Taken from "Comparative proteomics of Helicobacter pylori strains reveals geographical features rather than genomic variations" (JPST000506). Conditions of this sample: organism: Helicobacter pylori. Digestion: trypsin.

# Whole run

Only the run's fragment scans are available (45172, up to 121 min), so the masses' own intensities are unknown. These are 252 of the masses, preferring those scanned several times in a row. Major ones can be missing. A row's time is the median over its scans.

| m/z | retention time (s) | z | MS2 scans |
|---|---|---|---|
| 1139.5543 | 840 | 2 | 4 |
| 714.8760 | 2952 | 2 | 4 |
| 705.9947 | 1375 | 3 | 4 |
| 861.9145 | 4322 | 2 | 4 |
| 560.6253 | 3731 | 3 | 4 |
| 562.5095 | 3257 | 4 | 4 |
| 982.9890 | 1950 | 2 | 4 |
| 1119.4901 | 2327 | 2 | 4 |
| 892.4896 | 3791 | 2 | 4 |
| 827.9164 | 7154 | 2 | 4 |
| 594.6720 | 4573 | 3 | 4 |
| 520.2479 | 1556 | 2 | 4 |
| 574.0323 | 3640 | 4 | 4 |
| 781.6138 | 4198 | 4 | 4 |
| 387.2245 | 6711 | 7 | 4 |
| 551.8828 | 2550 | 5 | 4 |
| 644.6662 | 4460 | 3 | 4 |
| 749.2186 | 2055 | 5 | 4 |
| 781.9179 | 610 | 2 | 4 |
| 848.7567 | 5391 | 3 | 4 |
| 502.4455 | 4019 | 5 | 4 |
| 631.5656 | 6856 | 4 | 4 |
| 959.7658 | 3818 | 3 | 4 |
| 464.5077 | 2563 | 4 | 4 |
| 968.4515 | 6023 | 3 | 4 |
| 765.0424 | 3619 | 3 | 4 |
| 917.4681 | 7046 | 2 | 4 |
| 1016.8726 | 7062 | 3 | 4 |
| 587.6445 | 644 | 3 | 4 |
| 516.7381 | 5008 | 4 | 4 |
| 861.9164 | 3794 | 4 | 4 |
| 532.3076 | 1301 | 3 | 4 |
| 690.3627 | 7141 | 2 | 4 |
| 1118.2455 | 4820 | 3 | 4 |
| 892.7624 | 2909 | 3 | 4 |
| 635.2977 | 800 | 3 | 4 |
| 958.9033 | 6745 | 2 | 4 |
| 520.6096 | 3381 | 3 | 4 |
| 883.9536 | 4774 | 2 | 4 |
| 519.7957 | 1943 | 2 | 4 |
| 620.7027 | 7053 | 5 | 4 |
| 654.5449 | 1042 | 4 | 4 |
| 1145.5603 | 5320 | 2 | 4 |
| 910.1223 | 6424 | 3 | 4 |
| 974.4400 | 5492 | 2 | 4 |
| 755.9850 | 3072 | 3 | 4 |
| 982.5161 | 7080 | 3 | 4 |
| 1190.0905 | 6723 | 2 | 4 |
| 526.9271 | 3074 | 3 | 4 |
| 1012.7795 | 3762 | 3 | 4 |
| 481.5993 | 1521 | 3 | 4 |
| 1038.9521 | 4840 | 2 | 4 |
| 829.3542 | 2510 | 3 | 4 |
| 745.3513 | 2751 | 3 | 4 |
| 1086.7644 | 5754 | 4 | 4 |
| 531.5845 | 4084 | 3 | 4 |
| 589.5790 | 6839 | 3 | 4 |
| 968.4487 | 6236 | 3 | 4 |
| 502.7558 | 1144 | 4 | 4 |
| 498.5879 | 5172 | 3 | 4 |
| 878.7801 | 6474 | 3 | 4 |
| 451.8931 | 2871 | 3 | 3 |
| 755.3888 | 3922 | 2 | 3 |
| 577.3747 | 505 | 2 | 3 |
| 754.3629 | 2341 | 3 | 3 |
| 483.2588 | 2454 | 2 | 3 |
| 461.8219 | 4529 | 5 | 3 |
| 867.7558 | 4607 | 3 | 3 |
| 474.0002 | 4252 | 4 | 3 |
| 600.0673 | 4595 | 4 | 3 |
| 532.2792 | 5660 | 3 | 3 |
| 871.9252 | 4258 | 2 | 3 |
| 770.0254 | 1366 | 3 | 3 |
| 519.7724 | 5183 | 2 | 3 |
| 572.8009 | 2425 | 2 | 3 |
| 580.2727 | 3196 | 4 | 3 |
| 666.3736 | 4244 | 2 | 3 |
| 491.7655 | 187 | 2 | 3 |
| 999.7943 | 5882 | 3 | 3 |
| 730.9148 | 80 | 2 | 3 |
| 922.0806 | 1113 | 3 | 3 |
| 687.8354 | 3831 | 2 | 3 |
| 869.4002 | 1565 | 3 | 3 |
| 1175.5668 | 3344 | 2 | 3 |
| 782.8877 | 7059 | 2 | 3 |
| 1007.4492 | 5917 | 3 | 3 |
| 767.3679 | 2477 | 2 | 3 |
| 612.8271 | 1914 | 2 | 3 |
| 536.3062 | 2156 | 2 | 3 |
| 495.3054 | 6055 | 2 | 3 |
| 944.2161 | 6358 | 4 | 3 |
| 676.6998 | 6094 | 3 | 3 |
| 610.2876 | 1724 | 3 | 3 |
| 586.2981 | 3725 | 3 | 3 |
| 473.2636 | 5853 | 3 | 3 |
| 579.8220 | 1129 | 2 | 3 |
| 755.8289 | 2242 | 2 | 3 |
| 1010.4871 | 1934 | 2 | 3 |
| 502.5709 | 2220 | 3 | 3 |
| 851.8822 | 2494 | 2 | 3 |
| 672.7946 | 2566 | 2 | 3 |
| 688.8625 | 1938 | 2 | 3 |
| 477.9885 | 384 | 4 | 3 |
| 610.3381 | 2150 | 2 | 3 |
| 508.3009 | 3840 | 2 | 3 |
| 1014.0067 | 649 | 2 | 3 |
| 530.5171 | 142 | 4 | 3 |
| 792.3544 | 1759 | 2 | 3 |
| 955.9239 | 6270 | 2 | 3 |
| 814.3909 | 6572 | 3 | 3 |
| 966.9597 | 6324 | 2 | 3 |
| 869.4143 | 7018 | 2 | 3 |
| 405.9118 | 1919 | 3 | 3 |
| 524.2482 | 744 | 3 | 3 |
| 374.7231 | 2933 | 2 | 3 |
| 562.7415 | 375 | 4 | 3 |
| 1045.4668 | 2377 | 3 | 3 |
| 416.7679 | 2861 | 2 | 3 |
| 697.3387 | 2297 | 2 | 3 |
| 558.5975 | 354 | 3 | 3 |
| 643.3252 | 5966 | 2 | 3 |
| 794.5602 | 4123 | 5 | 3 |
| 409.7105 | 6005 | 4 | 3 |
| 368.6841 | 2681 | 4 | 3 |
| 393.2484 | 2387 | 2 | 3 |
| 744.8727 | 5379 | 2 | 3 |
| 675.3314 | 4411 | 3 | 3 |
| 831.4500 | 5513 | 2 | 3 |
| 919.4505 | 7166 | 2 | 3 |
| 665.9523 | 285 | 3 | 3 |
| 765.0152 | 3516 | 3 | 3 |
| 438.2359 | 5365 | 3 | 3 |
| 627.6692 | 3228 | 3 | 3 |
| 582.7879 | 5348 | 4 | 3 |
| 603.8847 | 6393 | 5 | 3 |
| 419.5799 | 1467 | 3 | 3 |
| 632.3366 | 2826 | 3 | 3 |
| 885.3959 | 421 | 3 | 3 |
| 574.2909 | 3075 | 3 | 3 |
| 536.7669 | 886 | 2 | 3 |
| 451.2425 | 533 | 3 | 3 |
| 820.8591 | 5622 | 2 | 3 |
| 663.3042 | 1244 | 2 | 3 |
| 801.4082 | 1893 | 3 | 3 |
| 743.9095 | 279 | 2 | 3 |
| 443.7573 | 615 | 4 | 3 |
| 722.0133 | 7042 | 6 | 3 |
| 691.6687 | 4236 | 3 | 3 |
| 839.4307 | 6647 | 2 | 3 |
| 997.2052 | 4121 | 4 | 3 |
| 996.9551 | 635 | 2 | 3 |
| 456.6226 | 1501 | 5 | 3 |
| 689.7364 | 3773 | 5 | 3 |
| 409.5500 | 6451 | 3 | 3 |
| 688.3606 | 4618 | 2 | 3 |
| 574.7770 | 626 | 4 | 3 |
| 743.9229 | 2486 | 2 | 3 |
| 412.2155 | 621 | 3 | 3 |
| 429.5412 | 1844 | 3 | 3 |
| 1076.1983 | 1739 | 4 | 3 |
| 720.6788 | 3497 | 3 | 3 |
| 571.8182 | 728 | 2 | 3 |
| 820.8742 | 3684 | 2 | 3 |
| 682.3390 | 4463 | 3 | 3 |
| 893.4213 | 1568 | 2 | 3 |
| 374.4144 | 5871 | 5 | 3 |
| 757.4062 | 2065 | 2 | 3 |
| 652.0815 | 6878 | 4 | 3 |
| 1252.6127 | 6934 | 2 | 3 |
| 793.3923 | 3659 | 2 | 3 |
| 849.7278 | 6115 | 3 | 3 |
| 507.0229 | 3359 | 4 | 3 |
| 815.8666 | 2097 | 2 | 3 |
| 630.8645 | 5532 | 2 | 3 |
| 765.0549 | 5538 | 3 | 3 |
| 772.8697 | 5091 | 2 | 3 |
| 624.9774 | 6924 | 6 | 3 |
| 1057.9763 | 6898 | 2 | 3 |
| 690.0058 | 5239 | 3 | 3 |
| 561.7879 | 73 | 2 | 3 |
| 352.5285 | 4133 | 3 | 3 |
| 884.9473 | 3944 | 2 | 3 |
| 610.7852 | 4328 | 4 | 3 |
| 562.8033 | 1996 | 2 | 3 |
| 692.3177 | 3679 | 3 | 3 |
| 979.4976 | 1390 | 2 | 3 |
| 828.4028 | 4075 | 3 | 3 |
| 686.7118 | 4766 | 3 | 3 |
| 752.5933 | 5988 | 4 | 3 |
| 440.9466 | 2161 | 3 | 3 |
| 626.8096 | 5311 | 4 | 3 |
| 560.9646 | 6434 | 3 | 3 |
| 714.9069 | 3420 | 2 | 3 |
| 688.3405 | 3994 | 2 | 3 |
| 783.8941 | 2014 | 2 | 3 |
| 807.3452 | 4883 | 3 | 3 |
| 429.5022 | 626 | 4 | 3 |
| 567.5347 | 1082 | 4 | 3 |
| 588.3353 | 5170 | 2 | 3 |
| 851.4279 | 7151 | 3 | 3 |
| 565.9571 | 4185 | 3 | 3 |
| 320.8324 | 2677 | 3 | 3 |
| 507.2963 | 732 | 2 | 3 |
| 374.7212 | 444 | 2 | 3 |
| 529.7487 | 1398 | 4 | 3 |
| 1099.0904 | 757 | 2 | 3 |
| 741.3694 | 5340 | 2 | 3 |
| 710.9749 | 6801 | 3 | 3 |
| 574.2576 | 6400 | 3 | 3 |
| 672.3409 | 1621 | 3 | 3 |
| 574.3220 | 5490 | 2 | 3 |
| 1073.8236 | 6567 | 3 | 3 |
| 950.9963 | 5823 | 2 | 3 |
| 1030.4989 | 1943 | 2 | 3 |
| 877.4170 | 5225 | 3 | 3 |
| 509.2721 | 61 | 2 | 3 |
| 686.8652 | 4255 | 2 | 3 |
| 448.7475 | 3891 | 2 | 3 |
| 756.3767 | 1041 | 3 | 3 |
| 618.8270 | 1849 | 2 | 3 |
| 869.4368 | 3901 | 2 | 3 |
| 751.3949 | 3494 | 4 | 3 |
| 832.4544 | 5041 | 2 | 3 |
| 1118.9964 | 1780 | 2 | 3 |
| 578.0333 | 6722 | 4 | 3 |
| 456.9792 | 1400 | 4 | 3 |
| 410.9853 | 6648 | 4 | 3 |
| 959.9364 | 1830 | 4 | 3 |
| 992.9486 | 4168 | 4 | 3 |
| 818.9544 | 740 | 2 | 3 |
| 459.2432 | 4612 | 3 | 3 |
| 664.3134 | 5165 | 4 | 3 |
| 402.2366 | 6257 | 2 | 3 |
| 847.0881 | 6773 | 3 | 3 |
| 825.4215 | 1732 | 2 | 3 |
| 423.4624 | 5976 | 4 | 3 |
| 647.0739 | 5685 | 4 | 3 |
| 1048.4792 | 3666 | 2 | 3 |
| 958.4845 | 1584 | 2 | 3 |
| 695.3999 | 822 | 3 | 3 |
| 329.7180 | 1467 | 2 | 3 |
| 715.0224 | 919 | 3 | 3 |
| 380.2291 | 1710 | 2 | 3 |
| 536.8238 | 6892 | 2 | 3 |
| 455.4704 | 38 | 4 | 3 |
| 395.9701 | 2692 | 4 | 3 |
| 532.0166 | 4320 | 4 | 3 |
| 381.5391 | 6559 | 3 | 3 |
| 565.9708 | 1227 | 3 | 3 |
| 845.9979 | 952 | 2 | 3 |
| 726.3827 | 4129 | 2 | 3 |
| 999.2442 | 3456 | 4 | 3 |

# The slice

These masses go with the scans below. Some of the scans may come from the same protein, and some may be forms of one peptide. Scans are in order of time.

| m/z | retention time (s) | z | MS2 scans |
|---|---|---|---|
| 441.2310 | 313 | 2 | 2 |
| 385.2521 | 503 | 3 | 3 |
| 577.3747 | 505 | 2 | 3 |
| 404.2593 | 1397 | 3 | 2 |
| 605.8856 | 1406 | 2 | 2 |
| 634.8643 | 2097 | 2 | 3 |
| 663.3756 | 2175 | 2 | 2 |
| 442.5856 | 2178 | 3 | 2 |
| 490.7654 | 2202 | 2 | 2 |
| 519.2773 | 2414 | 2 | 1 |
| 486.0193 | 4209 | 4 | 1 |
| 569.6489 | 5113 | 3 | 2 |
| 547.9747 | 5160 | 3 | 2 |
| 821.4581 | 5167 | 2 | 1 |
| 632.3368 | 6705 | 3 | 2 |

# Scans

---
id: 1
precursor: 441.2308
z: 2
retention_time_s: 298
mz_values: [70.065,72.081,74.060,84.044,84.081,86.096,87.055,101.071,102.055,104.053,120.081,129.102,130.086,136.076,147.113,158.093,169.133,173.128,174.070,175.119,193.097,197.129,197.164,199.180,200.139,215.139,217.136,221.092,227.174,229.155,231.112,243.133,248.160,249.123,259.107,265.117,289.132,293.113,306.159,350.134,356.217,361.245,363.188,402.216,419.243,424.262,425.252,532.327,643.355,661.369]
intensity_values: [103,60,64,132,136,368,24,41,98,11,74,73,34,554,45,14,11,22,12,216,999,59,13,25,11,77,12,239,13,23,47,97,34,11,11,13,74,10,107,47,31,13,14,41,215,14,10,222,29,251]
Identified fragments: 175.119 y1 +R, 306.159 y2 +M, 419.243 y3 +I, 532.327 y4 +I, 661.369 y5 +E, 221.092 b2 +GY, 350.134 b3 +E, 158.093 y1-NH3, 289.132 y2-NH3, 402.216 y3-NH3, 643.355 y5-H2O, 193.097 a2, 199.180 internal II-CO, 215.139 internal EI-CO, 227.174 internal II, 243.133 internal EI, 265.117 internal YE-CO, 293.113 internal YE, 356.217 internal EII, 84.044 Imm-E-H2O, 86.096 Imm-L/I, 102.055 Imm-E, 104.053 Imm-M, 136.076 Imm-Y
Candidates:
1. GYEIIMR	99%
Protein: Chaperonin GroEL (groEL, P42383)

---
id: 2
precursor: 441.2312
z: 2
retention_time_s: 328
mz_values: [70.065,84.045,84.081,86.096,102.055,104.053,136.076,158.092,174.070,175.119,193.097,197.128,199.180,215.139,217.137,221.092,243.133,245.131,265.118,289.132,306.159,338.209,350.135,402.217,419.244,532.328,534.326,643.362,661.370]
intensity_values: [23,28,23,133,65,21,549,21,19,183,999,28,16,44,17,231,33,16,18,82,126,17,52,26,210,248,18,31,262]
The same precursor as scan 1. The peaks in common include that scan's b2, b3, y1, y2, y3, y4 and y5.
Identified fragments: 175.119 y1 +R, 306.159 y2 +M, 419.244 y3 +I, 532.328 y4 +I, 661.370 y5 +E, 221.092 b2 +GY, 350.135 b3 +E, 158.092 y1-NH3, 289.132 y2-NH3, 402.217 y3-NH3, 643.362 y5-H2O, 193.097 a2, 215.139 internal EI-CO, 217.137 internal IM-CO, 243.133 internal EI, 245.131 internal IM, 84.045 Imm-E-H2O, 86.096 Imm-L/I, 102.055 Imm-E, 104.053 Imm-M, 136.076 Imm-Y
Candidates:
1. GYEIIMR	99%
Protein: Chaperonin GroEL (groEL, P42383)

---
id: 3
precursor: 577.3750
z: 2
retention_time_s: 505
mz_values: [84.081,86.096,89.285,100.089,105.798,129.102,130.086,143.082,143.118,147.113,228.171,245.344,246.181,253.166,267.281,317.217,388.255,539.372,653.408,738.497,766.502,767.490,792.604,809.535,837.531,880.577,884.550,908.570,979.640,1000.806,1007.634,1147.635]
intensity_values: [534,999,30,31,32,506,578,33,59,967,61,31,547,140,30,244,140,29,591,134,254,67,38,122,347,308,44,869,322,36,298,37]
Identified fragments: 147.113 y1 +K, 246.181 y2 +V, 317.217 y3 +A, 388.255 y4 +A, 884.550 y9, 539.372 b5, 653.408 b6 +N, 766.502 b7 +I, 837.531 b8 +A, 908.570 b9 +A, 1007.634 b10 +V, 129.102 y1-H2O, 130.086 y1-NH3, 228.171 y2-H2O, 253.166 b2-NH3, 738.497 a7, 809.535 a8, 880.577 a9, 979.640 a10, 143.082 internal AA, 84.081 Imm-K-NH3, 86.096 Imm-L/I
Candidates:
1. LRGVLNIAAVK	99%
Protein: Chaperonin GroEL (groEL, P42383)

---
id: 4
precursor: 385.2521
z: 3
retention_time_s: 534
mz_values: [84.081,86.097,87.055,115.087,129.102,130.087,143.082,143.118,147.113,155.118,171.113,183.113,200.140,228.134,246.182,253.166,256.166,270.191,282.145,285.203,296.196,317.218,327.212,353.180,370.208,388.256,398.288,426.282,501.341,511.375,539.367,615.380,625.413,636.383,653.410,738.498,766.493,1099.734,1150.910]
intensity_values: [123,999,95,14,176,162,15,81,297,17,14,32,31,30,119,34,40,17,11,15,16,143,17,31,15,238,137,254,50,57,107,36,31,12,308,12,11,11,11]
Same neutral mass as scan 3, in a different charge state and at about the same time. The peaks in common include that scan's b5, b6, b7, y1, y2, y3 and y4.
Identified fragments: 147.113 y1 +K, 246.182 y2 +V, 317.218 y3 +A, 388.256 y4 +A, 501.341 y5 +I, 615.380 y6 +N, 270.191 b2 +LR, 327.212 b3 +G, 426.282 b4 +V, 539.367 b5 +L, 653.410 b6 +N, 766.493 b7 +I, 129.102 y1-H2O, 130.087 y1-NH3, 253.166 b2-NH3, 636.383 b6-NH3, 398.288 a4, 511.375 a5, 625.413 a6, 738.498 a7, 115.087 internal AA-CO, 143.082 internal AA, 143.118 internal AV-CO, 171.113 internal AV, 200.140 internal LN-CO, 228.134 internal LN, 256.166 internal IAA, 370.208 internal NIAA, 84.081 Imm-K-NH3, 86.097 Imm-L/I, 87.055 Imm-N
Candidates:
1. LRGVLNIAAVK	99%
Protein: Chaperonin GroEL (groEL, P42383)

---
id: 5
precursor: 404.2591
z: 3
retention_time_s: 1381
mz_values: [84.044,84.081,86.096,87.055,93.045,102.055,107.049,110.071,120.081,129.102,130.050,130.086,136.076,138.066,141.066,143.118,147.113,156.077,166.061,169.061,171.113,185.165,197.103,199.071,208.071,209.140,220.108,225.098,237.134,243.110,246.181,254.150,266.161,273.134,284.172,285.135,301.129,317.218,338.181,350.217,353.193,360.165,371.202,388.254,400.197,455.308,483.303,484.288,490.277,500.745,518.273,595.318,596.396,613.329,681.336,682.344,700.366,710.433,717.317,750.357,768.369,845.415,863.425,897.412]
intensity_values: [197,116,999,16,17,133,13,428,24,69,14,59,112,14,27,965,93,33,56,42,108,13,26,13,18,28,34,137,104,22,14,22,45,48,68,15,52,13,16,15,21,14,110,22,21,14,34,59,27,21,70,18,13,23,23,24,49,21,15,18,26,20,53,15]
Relative to scan 3, this peptide measures about 57.02 Da heavier. Recurring here: scan 3's y1, y2, y3 and y4. Moved by the same mass: scan 3's b6 to 710.433.
Identified fragments: 147.113 y1 +K, 246.181 y2 +V, 317.218 y3 +A, 388.254 y4 +A, 171.113 b1 +(cam)-L, 483.303 b4 +RGV, 710.433 b6 +LN, 129.102 y1-H2O, 130.086 y1-NH3, 143.118 a1, 455.308 a4, 84.081 Imm-K-NH3, 86.096 Imm-L/I, 87.055 Imm-N
Candidates:
1. (cam)-LRGVLNIAAVK	65%
Protein: Chaperonin GroEL (groEL, P42383), if the peptide is right

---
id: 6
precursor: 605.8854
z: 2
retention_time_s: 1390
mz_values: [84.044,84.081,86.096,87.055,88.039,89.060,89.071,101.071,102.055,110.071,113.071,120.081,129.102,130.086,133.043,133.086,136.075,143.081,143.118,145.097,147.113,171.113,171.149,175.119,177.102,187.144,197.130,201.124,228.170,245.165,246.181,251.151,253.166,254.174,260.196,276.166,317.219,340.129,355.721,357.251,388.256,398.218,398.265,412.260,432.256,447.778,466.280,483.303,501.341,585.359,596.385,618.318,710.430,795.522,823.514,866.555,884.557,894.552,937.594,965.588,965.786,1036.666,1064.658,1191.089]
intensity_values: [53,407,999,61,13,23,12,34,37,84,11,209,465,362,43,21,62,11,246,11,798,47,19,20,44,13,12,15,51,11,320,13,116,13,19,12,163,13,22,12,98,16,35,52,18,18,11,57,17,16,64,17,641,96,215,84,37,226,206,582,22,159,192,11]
Against scan 3, this peptide measures about 57.02 Da heavier. Shared peaks include that scan's y1, y2, y3, y4 and y9. Shifted by that mass: scan 3's b5 to 596.385, b6 to 710.430, b7 to 823.514, b8 to 894.552, b9 to 965.588.
Identified fragments: 147.113 y1 +K, 246.181 y2 +V, 317.219 y3 +A, 388.256 y4 +A, 501.341 y5 +I, 884.557 y9, 171.113 b1 +(cam)-L, 483.303 b4 +RGV, 596.385 b5 +L, 710.430 b6 +N, 355.721 b6++, 823.514 b7 +I, 412.260 b7++, 894.552 b8 +A, 447.778 b8++, 965.588 b9 +A, 1064.658 b10 +V, 129.102 y1-H2O, 130.086 y1-NH3, 228.170 y2-H2O, 466.280 b4-NH3, 143.118 a1, 795.522 a7, 866.555 a8, 937.594 a9, 1036.666 a10, 143.081 internal AA, 84.081 Imm-K-NH3, 86.096 Imm-L/I, 87.055 Imm-N
Candidates:
1. (cam)-LRGVLNIAAVK	75%
Protein: Chaperonin GroEL (groEL, P42383), if the peptide is right

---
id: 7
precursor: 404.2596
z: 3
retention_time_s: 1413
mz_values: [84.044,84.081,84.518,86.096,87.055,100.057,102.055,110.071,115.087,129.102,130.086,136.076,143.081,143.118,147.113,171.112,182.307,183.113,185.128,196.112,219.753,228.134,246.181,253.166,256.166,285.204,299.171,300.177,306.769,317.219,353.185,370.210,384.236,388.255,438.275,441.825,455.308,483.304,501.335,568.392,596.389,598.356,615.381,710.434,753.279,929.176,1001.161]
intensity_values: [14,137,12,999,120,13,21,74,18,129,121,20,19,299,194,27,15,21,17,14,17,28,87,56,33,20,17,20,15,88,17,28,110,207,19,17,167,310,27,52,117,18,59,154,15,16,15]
Compared with scan 3, the neutral mass is about 57.02 Da heavier. Shared peaks include that scan's y1, y2, y3 and y4. Shifted by that mass: scan 3's b5 to 596.389, b6 to 710.434.
Identified fragments: 147.113 y1 +K, 246.181 y2 +V, 317.219 y3 +A, 388.255 y4 +A, 501.335 y5 +I, 615.381 y6 +N, 171.112 b1 +(cam)-L, 384.236 b3 +RG, 483.304 b4 +V, 596.389 b5 +L, 710.434 b6 +N, 129.102 y1-H2O, 130.086 y1-NH3, 598.356 y6-NH3, 143.118 a1, 455.308 a4, 568.392 a5, 115.087 internal AA-CO, 143.081 internal AA, 185.128 internal IA, 228.134 internal LN, 256.166 internal IAA, 299.171 internal NIA, 370.210 internal NIAA, 84.081 Imm-K-NH3, 86.096 Imm-L/I, 87.055 Imm-N
Candidates:
1. (cam)-LRGVLNIAAVK	85%
Protein: Chaperonin GroEL (groEL, P42383)

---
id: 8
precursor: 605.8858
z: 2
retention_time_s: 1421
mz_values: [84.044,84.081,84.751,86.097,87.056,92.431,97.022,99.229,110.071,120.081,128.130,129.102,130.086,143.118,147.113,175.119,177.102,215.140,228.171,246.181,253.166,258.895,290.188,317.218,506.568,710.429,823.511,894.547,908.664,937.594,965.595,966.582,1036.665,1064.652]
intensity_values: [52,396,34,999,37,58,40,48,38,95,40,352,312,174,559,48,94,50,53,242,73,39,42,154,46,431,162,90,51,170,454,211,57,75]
Identified fragments: 147.113 y1 +K, 246.181 y2 +V, 317.218 y3 +A, 710.429 b6, 823.511 b7 +I, 894.547 b8 +A, 965.595 b9 +A, 1064.652 b10 +V, 129.102 y1-H2O, 130.086 y1-NH3, 228.171 y2-H2O, 290.188 b5-NH3++, 143.118 a1, 937.594 a9, 1036.665 a10, 84.081 Imm-K-NH3, 86.097 Imm-L/I, 87.056 Imm-N
Candidates:
1. (cam)-LRGVLNIAAVK	40%
Protein: Chaperonin GroEL (groEL, P42383), if the peptide is right

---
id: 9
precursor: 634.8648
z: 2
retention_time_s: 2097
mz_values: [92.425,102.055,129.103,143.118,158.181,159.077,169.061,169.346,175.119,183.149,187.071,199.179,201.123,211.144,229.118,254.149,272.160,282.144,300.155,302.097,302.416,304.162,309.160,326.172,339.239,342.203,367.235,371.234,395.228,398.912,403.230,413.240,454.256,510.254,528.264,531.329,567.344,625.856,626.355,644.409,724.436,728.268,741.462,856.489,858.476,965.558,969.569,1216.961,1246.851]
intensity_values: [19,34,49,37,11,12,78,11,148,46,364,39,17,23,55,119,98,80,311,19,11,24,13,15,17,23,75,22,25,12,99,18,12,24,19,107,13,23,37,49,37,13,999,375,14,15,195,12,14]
Identified fragments: 175.119 y1 +R, 304.162 y2 +E, 403.230 y3 +V, 531.329 y4 +K, 644.409 y5 +L, 741.462 y6 +P, 371.234 y6++, 856.489 y7 +D, 969.569 y8 +I, 187.071 b2 +EG, 300.155 b3 +I, 413.240 b4 +I, 528.264 b5 +D, 965.558 b9, 724.436 y6-NH3, 169.061 b2-H2O, 282.144 b3-H2O, 395.228 b4-H2O, 510.254 b5-H2O, 102.055 a1, 159.077 a2, 272.160 a3, 625.856 p-H2O++, 626.355 p-NH3++, 183.149 internal PL-CO, 201.123 internal ID-CO, 211.144 internal PL, 229.118 internal ID, 326.172 internal IDP, 339.239 internal PLK, 342.203 internal IID
Candidates:
1. EGIIDPLKVER	99%
Protein: Chaperonin GroEL (groEL, P42383)

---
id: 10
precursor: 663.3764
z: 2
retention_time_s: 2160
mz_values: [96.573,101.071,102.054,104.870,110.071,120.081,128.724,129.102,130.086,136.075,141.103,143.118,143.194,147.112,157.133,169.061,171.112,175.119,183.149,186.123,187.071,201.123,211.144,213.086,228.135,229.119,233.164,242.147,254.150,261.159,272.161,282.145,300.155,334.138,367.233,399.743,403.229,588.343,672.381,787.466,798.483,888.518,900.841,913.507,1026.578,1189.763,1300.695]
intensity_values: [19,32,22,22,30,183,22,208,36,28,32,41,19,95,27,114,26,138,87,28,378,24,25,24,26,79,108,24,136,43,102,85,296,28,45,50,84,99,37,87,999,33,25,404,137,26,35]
Compared with scan 9, the neutral mass is about 57.02 Da heavier. Recurring here: that scan's b2, b3, y1 and y3. Shifted by that mass, divided by the ion's charge: scan 9's y4 to 588.343, y6 to 798.483, y6++ to 399.743, y7 to 913.507, y8 to 1026.578.
Identified fragments: 175.119 y1 +R, 403.229 y3 +VE, 588.343 y4 +K(cam), 798.483 y6 +PL, 399.743 y6++, 913.507 y7 +D, 1026.578 y8 +I, 187.071 b2 +EG, 300.155 b3 +I, 169.061 b2-H2O, 282.145 b3-H2O, 102.054 a1, 272.161 a3, 143.118 internal GI-CO, 171.112 internal GI, 183.149 internal PL-CO, 201.123 internal ID-CO, 211.144 internal PL, 213.086 internal DP, 229.119 internal ID
Candidates:
1. EGIIDPLK(cam)VER	75%
Protein: Chaperonin GroEL (groEL, P42383), if the peptide is right

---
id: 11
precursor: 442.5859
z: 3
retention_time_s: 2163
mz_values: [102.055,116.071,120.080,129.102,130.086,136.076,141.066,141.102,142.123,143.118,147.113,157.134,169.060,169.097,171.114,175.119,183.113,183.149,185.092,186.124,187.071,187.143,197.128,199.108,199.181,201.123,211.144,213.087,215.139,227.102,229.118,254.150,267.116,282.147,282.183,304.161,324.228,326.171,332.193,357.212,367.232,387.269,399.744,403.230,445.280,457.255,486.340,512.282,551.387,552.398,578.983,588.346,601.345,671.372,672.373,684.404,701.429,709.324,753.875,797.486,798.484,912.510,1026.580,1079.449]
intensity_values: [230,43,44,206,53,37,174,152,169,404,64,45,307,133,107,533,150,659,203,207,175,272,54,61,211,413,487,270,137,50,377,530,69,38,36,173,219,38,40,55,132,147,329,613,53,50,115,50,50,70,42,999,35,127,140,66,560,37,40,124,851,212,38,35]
Compared with scan 9, this peptide measures about 57.02 Da heavier. Shared peaks include scan 9's b2, y1, y2 and y3. Moved by the same mass, divided by the ion's charge: scan 9's y4 to 588.346, y5 to 701.429, y6 to 798.484, y6++ to 399.744.
Identified fragments: 175.119 y1 +R, 304.161 y2 +E, 403.230 y3 +V, 588.346 y4 +K(cam), 701.429 y5 +L, 798.484 y6 +P, 399.744 y6++, 457.255 y7++ +D, 187.071 b2 +EG, 684.404 y5-NH3, 169.060 b2-H2O, 282.147 b3-H2O, 102.055 a1, 326.171 internal IDP
Candidates:
1. EGIIDPLK(cam)VER	90%
Protein: Chaperonin GroEL (groEL, P42383)

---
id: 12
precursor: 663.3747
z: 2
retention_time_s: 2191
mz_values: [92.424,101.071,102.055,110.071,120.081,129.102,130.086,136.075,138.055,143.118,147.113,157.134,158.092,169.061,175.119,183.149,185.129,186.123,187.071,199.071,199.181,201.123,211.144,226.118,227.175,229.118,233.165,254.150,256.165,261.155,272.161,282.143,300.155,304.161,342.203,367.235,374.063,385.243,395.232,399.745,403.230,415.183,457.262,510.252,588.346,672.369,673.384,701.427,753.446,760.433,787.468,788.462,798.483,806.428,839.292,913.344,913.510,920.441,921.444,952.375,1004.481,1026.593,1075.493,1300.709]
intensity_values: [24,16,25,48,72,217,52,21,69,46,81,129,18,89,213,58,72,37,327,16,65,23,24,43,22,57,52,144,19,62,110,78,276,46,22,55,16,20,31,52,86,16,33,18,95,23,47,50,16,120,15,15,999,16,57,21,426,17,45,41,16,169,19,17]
The same neutral mass as scan 11, at another charge and at about the same time. Recurring here: that scan's y1, y2, y3, y4, y5, y6, y6++ and y7++.
Identified fragments: 175.119 y1 +R, 304.161 y2 +E, 403.230 y3 +V, 588.346 y4 +K(cam), 701.427 y5 +L, 798.483 y6 +P, 399.745 y6++, 913.510 y7 +D, 457.262 y7++, 1026.593 y8 +I, 187.071 b2 +EG, 300.155 b3 +I, 158.092 y1-NH3, 169.061 b2-H2O, 282.143 b3-H2O, 395.232 b4-H2O, 510.252 b5-H2O, 102.055 a1, 272.161 a3, 183.149 internal PL-CO, 199.181 internal II-CO, 201.123 internal ID-CO, 211.144 internal PL, 227.175 internal II, 229.118 internal ID, 342.203 internal IID
Candidates:
1. EGIIDPLK(cam)VER	90%
Protein: Chaperonin GroEL (groEL, P42383)

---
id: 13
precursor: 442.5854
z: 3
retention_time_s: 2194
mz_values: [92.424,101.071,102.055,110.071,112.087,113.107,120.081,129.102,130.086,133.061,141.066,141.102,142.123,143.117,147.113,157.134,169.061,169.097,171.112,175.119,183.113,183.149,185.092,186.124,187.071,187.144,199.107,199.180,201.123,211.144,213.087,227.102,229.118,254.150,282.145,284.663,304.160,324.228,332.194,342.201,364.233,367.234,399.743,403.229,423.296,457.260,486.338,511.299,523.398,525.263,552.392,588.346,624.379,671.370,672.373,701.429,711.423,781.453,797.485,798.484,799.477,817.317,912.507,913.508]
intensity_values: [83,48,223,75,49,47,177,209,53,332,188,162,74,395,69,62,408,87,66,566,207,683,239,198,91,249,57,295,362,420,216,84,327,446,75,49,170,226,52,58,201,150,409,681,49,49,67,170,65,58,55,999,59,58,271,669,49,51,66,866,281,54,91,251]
The same neutral mass as scan 12, in a different charge state and at about the same time. Recurring here: that scan's y2, y3, y4, y5, y6, y6++, y7 and y7++.
Identified fragments: 175.119 y1 +R, 304.160 y2 +E, 403.229 y3 +V, 588.346 y4 +K(cam), 701.429 y5 +L, 798.484 y6 +P, 399.743 y6++, 913.508 y7 +D, 457.260 y7++, 187.071 b2 +EG, 781.453 y6-NH3, 169.061 b2-H2O, 282.145 b3-H2O, 102.055 a1, 143.117 internal GI-CO, 171.112 internal GI, 183.149 internal PL-CO, 185.092 internal DP-CO, 201.123 internal ID-CO, 211.144 internal PL, 213.087 internal DP, 229.118 internal ID, 342.201 internal IID, 112.087 Imm-R-NH3
Candidates:
1. EGIIDPLK(cam)VER	90%
Protein: Chaperonin GroEL (groEL, P42383)

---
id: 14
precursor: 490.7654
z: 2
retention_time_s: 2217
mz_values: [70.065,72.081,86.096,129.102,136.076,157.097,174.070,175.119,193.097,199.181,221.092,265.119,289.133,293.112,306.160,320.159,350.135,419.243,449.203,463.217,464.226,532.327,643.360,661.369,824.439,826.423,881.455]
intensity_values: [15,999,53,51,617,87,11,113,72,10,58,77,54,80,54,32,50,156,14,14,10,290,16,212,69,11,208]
Against scan 2, the neutral mass is about 99.07 Da heavier. Recurring here: scan 2's y1, y2, y3, y4 and y5. Shifted by that mass: that scan's b2 to 320.159 (b3 here), b3 to 449.203 (b4 here).
Identified fragments: 175.119 y1 +R, 306.160 y2 +M, 419.243 y3 +I, 532.327 y4 +I, 661.369 y5 +E, 824.439 y6 +Y, 881.455 y7 +G, 157.097 b2 +VG, 320.159 b3 +Y, 449.203 b4 +E, 289.133 y2-NH3, 643.360 y5-H2O, 129.102 a2, 193.097 internal GY-CO, 221.092 internal GY, 265.119 internal YE-CO, 293.112 internal YE, 350.135 internal GYE, 463.217 internal GYEI, 72.081 Imm-V, 86.096 Imm-L/I, 136.076 Imm-Y
Candidates:
1. VGYEIIMR	99%
Protein: Chaperonin GroEL (groEL, P42383)

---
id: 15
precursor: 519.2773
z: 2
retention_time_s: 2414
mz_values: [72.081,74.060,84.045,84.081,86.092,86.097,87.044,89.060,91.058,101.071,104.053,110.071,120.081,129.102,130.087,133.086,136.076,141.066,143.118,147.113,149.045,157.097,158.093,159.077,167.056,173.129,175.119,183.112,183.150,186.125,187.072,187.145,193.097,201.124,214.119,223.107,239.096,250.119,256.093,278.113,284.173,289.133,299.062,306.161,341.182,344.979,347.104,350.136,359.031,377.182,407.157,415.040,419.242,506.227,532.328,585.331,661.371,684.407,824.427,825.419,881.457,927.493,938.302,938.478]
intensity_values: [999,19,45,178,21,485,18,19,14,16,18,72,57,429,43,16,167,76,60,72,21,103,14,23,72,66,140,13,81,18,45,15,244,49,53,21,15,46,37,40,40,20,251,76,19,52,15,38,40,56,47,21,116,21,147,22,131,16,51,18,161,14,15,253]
Against scan 14, this peptide measures about 57.02 Da heavier. Recurring here: that scan's y1, y2, y3, y4, y5, y6 and y7. Shifted by that mass: that scan's b2 to 214.119, b3 to 377.182, b4 to 506.227.
Identified fragments: 175.119 y1 +R, 306.161 y2 +M, 419.242 y3 +I, 532.328 y4 +I, 661.371 y5 +E, 824.427 y6 +Y, 881.457 y7 +G, 157.097 b1 +(cam)-V, 214.119 b2 +G, 377.182 b3 +Y, 506.227 b4 +E, 158.093 y1-NH3, 289.133 y2-NH3, 129.102 a1, 186.125 a2, 350.136 internal GYE, 72.081 Imm-V, 84.045 Imm-E-H2O, 86.097 Imm-L/I, 104.053 Imm-M, 136.076 Imm-Y
Candidates:
1. (cam)-VGYEIIMR	85%
Protein: Chaperonin GroEL (groEL, P42383)

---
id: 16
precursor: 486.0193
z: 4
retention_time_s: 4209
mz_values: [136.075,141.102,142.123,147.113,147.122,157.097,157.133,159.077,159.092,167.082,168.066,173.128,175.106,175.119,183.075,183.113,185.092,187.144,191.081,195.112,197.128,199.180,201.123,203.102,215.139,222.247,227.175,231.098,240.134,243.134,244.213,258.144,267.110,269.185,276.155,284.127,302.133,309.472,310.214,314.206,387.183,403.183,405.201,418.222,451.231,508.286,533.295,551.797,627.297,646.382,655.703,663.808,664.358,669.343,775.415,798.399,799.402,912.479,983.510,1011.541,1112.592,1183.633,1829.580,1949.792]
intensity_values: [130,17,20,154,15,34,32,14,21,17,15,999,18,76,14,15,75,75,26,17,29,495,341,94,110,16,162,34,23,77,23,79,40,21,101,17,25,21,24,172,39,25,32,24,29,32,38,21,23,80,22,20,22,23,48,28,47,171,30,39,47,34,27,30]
Identified fragments: 147.113 y1 +K, 276.155 y2 +E, 405.201 y3 +E, 203.102 y3++, 533.295 y4 +K, 646.382 y5 +I, 775.415 y6 +E, 912.479 y7 +H, 1011.541 y8 +V, 1112.592 y9 +T, 1183.633 y10 +A, 201.123 b2 +SL, 314.206 b3 +L, 258.144 y2-H2O, 387.183 y3-H2O, 183.113 b2-H2O, 173.128 a2, 187.144 internal LT-CO, 197.128 internal LT-H2O, 199.180 internal LL-CO, 215.139 internal LT, 227.175 internal LL, 231.098 internal TE, 243.134 internal EI, 267.110 internal HE, 302.133 internal TEA, 403.183 internal TTEA, 508.286 internal HEIK
Candidates:
1. SLLLTTEATVHEIKEEK	99%
Protein: Chaperonin GroEL (groEL, P42383)

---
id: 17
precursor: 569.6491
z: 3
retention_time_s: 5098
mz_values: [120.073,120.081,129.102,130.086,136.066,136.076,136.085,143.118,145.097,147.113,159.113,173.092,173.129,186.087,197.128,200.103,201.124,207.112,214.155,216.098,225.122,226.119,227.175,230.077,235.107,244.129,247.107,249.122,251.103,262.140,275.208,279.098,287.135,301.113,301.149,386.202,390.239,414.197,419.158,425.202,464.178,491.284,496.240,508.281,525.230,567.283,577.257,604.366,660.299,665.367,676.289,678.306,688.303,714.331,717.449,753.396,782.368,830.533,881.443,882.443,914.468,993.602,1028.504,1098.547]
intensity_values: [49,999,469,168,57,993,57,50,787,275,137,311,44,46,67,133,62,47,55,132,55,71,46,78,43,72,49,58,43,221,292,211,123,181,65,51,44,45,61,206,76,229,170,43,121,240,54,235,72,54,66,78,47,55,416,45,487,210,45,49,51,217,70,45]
Identified fragments: 147.113 y1 +K, 275.208 y2 +K, 390.239 y3 +D, 491.284 y4 +T, 604.366 y5 +L, 717.449 y6 +L, 830.533 y7 +I, 993.602 y8 +Y, 173.092 b2 +TA, 301.149 b3 +Q, 129.102 y1-H2O, 130.086 y1-NH3, 145.097 a2, 186.087 internal NA, 200.103 internal AQ, 207.112 internal AY-CO, 227.175 internal IL, 230.077 internal DN, 235.107 internal AY, 244.129 internal DK, 301.113 internal DNA, 414.197 internal LDNA, 464.178 internal DNAY, 136.076 Imm-Y
Candidates:
1. TAQLDNAYILLTDKK	99%
Protein: Chaperonin GroEL (groEL, P42383)

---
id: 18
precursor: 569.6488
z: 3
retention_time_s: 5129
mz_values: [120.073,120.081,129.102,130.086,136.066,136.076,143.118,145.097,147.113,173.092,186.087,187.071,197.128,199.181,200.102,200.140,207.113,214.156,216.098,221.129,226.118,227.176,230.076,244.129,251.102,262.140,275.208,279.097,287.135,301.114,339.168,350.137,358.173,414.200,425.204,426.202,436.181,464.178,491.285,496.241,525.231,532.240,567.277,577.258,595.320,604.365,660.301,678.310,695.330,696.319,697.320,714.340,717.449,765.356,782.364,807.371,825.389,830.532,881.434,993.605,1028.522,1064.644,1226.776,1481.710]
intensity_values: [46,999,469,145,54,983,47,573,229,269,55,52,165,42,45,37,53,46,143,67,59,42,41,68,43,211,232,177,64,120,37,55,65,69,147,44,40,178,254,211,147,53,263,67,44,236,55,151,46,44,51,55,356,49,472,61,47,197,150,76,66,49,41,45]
The same precursor as scan 17. Recurring here: scan 17's b2, y1, y2, y4, y5, y6, y7 and y8.
Identified fragments: 147.113 y1 +K, 275.208 y2 +K, 491.285 y4 +TD, 604.365 y5 +L, 717.449 y6 +L, 830.532 y7 +I, 993.605 y8 +Y, 1064.644 y9 +A, 173.092 b2 +TA, 714.340 b7, 129.102 y1-H2O, 130.086 y1-NH3, 697.320 b7-NH3, 145.097 a2, 301.114 internal DNA, 414.200 internal LDNA, 464.178 internal DNAY, 136.076 Imm-Y
Candidates:
1. TAQLDNAYILLTDKK	99%
Protein: Chaperonin GroEL (groEL, P42383)

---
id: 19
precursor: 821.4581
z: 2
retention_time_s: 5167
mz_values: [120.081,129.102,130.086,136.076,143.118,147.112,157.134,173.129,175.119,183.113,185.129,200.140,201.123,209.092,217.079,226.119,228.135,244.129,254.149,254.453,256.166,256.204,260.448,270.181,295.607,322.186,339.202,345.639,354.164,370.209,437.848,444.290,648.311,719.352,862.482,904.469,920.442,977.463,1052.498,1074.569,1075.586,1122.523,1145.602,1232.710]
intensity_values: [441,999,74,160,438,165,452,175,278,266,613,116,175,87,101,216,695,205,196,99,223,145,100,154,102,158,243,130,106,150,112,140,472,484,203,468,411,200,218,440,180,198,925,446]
Identified fragments: 175.119 y1 +R, 648.311 y6, 719.352 y7 +A, 904.469 y8 +K(cam), 1074.569 y10 +AV, 1145.602 y11 +A, 270.181 b3 +GVL, 129.102 a2, 226.119 internal APG, 256.166 internal IAA, 370.209 internal NIAA, 120.081 Imm-F
Candidates:
1. GVLNIAAVK(cam)APGFGDR	40%
Protein: Chaperonin GroEL (groEL, P42383), if the peptide is right

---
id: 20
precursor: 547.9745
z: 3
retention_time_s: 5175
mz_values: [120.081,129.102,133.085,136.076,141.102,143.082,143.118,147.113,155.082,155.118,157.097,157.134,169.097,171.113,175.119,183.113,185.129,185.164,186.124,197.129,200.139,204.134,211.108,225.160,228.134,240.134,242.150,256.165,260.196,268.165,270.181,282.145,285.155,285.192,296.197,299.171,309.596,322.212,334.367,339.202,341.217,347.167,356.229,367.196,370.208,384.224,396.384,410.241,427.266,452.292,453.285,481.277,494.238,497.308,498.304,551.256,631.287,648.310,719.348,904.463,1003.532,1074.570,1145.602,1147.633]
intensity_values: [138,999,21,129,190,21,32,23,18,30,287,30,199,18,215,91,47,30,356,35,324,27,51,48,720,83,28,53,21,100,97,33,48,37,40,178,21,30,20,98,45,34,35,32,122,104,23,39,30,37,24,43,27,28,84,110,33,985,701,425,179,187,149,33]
Identified fragments: 175.119 y1 +R, 347.167 y3 +GD, 494.238 y4 +F, 551.256 y5 +G, 648.310 y6 +P, 719.348 y7 +A, 904.463 y8 +K(cam), 1003.532 y9 +V, 1074.570 y10 +A, 1145.602 y11 +A, 157.097 b2 +GV, 270.181 b3 +L, 384.224 b4 +N, 497.308 b5 +I, 631.287 y6-NH3, 367.196 b4-NH3, 453.285 b9-H2O++, 129.102 a2, 356.229 a4, 141.102 internal AP-CO, 143.082 internal AA, 143.118 internal AV-CO, 155.082 internal PG, 157.134 internal IA-CO, 169.097 internal AP, 171.113 internal AV, 185.129 internal IA, 200.139 internal LN-CO, 228.134 internal LN, 242.150 internal AAV, 256.165 internal IAA, 285.192 internal VK(cam), 299.171 internal NIA, 341.217 internal LNI, 370.208 internal NIAA, 427.266 internal AAVK(cam), 120.081 Imm-F
Candidates:
1. GVLNIAAVK(cam)APGFGDR	90%
Protein: Chaperonin GroEL (groEL, P42383)

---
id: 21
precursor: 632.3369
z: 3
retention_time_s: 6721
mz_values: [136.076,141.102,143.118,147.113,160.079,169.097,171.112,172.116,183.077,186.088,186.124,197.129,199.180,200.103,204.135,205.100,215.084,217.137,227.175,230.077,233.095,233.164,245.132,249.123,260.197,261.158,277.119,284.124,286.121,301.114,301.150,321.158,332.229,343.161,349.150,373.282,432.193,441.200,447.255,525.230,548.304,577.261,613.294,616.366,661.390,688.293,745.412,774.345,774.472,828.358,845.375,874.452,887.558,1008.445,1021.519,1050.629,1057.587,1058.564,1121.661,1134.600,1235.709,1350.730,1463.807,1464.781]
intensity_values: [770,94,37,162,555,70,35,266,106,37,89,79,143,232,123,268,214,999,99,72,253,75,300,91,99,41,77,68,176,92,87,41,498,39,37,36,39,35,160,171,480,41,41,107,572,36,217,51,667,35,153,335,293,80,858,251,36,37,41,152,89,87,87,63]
Identified fragments: 204.135 y1 +K(cam), 332.229 y2 +K, 447.255 y3 +D, 548.304 y4 +T, 661.390 y5 +L, 774.472 y6 +L, 887.558 y7 +I, 1050.629 y8 +Y, 1121.661 y9 +A, 1235.709 y10 +N, 1350.730 y11 +D, 1463.807 y12 +L, 233.095 b2 +MT, 432.193 b4 +AQ, 774.345 b7 +LDN, 845.375 b8 +A, 1008.445 b9 +Y, 186.124 y1-H2O, 215.084 b2-H2O, 286.121 b3-H2O, 828.358 b8-NH3, 205.100 a2, 186.088 internal NA, 199.180 internal IL-CO, 200.103 internal AQ, 227.175 internal IL, 230.077 internal DN, 301.114 internal DNA, 301.150 internal TAQ, 343.161 internal LDN, 349.150 internal NAY, 136.076 Imm-Y
Candidates:
1. MTAQLDNAYILLTDKK(cam)	55%
2. MTAQLDNAYILLTDK(cam)K	20%
Protein: Chaperonin GroEL (groEL, P42383), if the peptide is right

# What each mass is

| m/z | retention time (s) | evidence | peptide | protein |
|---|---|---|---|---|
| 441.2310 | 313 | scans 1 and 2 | GYEIIMR | groEL |
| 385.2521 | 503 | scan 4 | LRGVLNIAAVK | groEL |
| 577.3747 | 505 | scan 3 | LRGVLNIAAVK | groEL |
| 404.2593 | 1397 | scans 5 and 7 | (cam)-LRGVLNIAAVK | groEL |
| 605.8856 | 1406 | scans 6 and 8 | (cam)-LRGVLNIAAVK (uncertain) | groEL, if the peptide is right |
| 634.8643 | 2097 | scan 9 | EGIIDPLKVER | groEL |
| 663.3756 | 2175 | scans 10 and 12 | EGIIDPLK(cam)VER | groEL |
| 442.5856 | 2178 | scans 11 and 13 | EGIIDPLK(cam)VER | groEL |
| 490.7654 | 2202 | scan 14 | VGYEIIMR | groEL |
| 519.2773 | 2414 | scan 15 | (cam)-VGYEIIMR | groEL |
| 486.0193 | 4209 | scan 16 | SLLLTTEATVHEIKEEK | groEL |
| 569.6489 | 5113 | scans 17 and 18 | TAQLDNAYILLTDKK | groEL |
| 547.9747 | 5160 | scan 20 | GVLNIAAVK(cam)APGFGDR | groEL |
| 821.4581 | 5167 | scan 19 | GVLNIAAVK(cam)APGFGDR (only a guess) | groEL, if the peptide is right |
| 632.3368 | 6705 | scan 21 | MTAQLDNAYILLTDKK(cam) (uncertain) | groEL, if the peptide is right |

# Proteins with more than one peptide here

- Scans 1, 2, 3, 4, 7, 9, 11, 12, 13, 14, 15, 16, 17, 18 and 20: 7 peptides of Chaperonin GroEL (groEL, P42383). These scans cover residues 211-225, 266-283, 435-442, 488-498 and 509-525 of its 546 residues. Scans 5, 6, 8, 10, 19 and 21 may belong here too.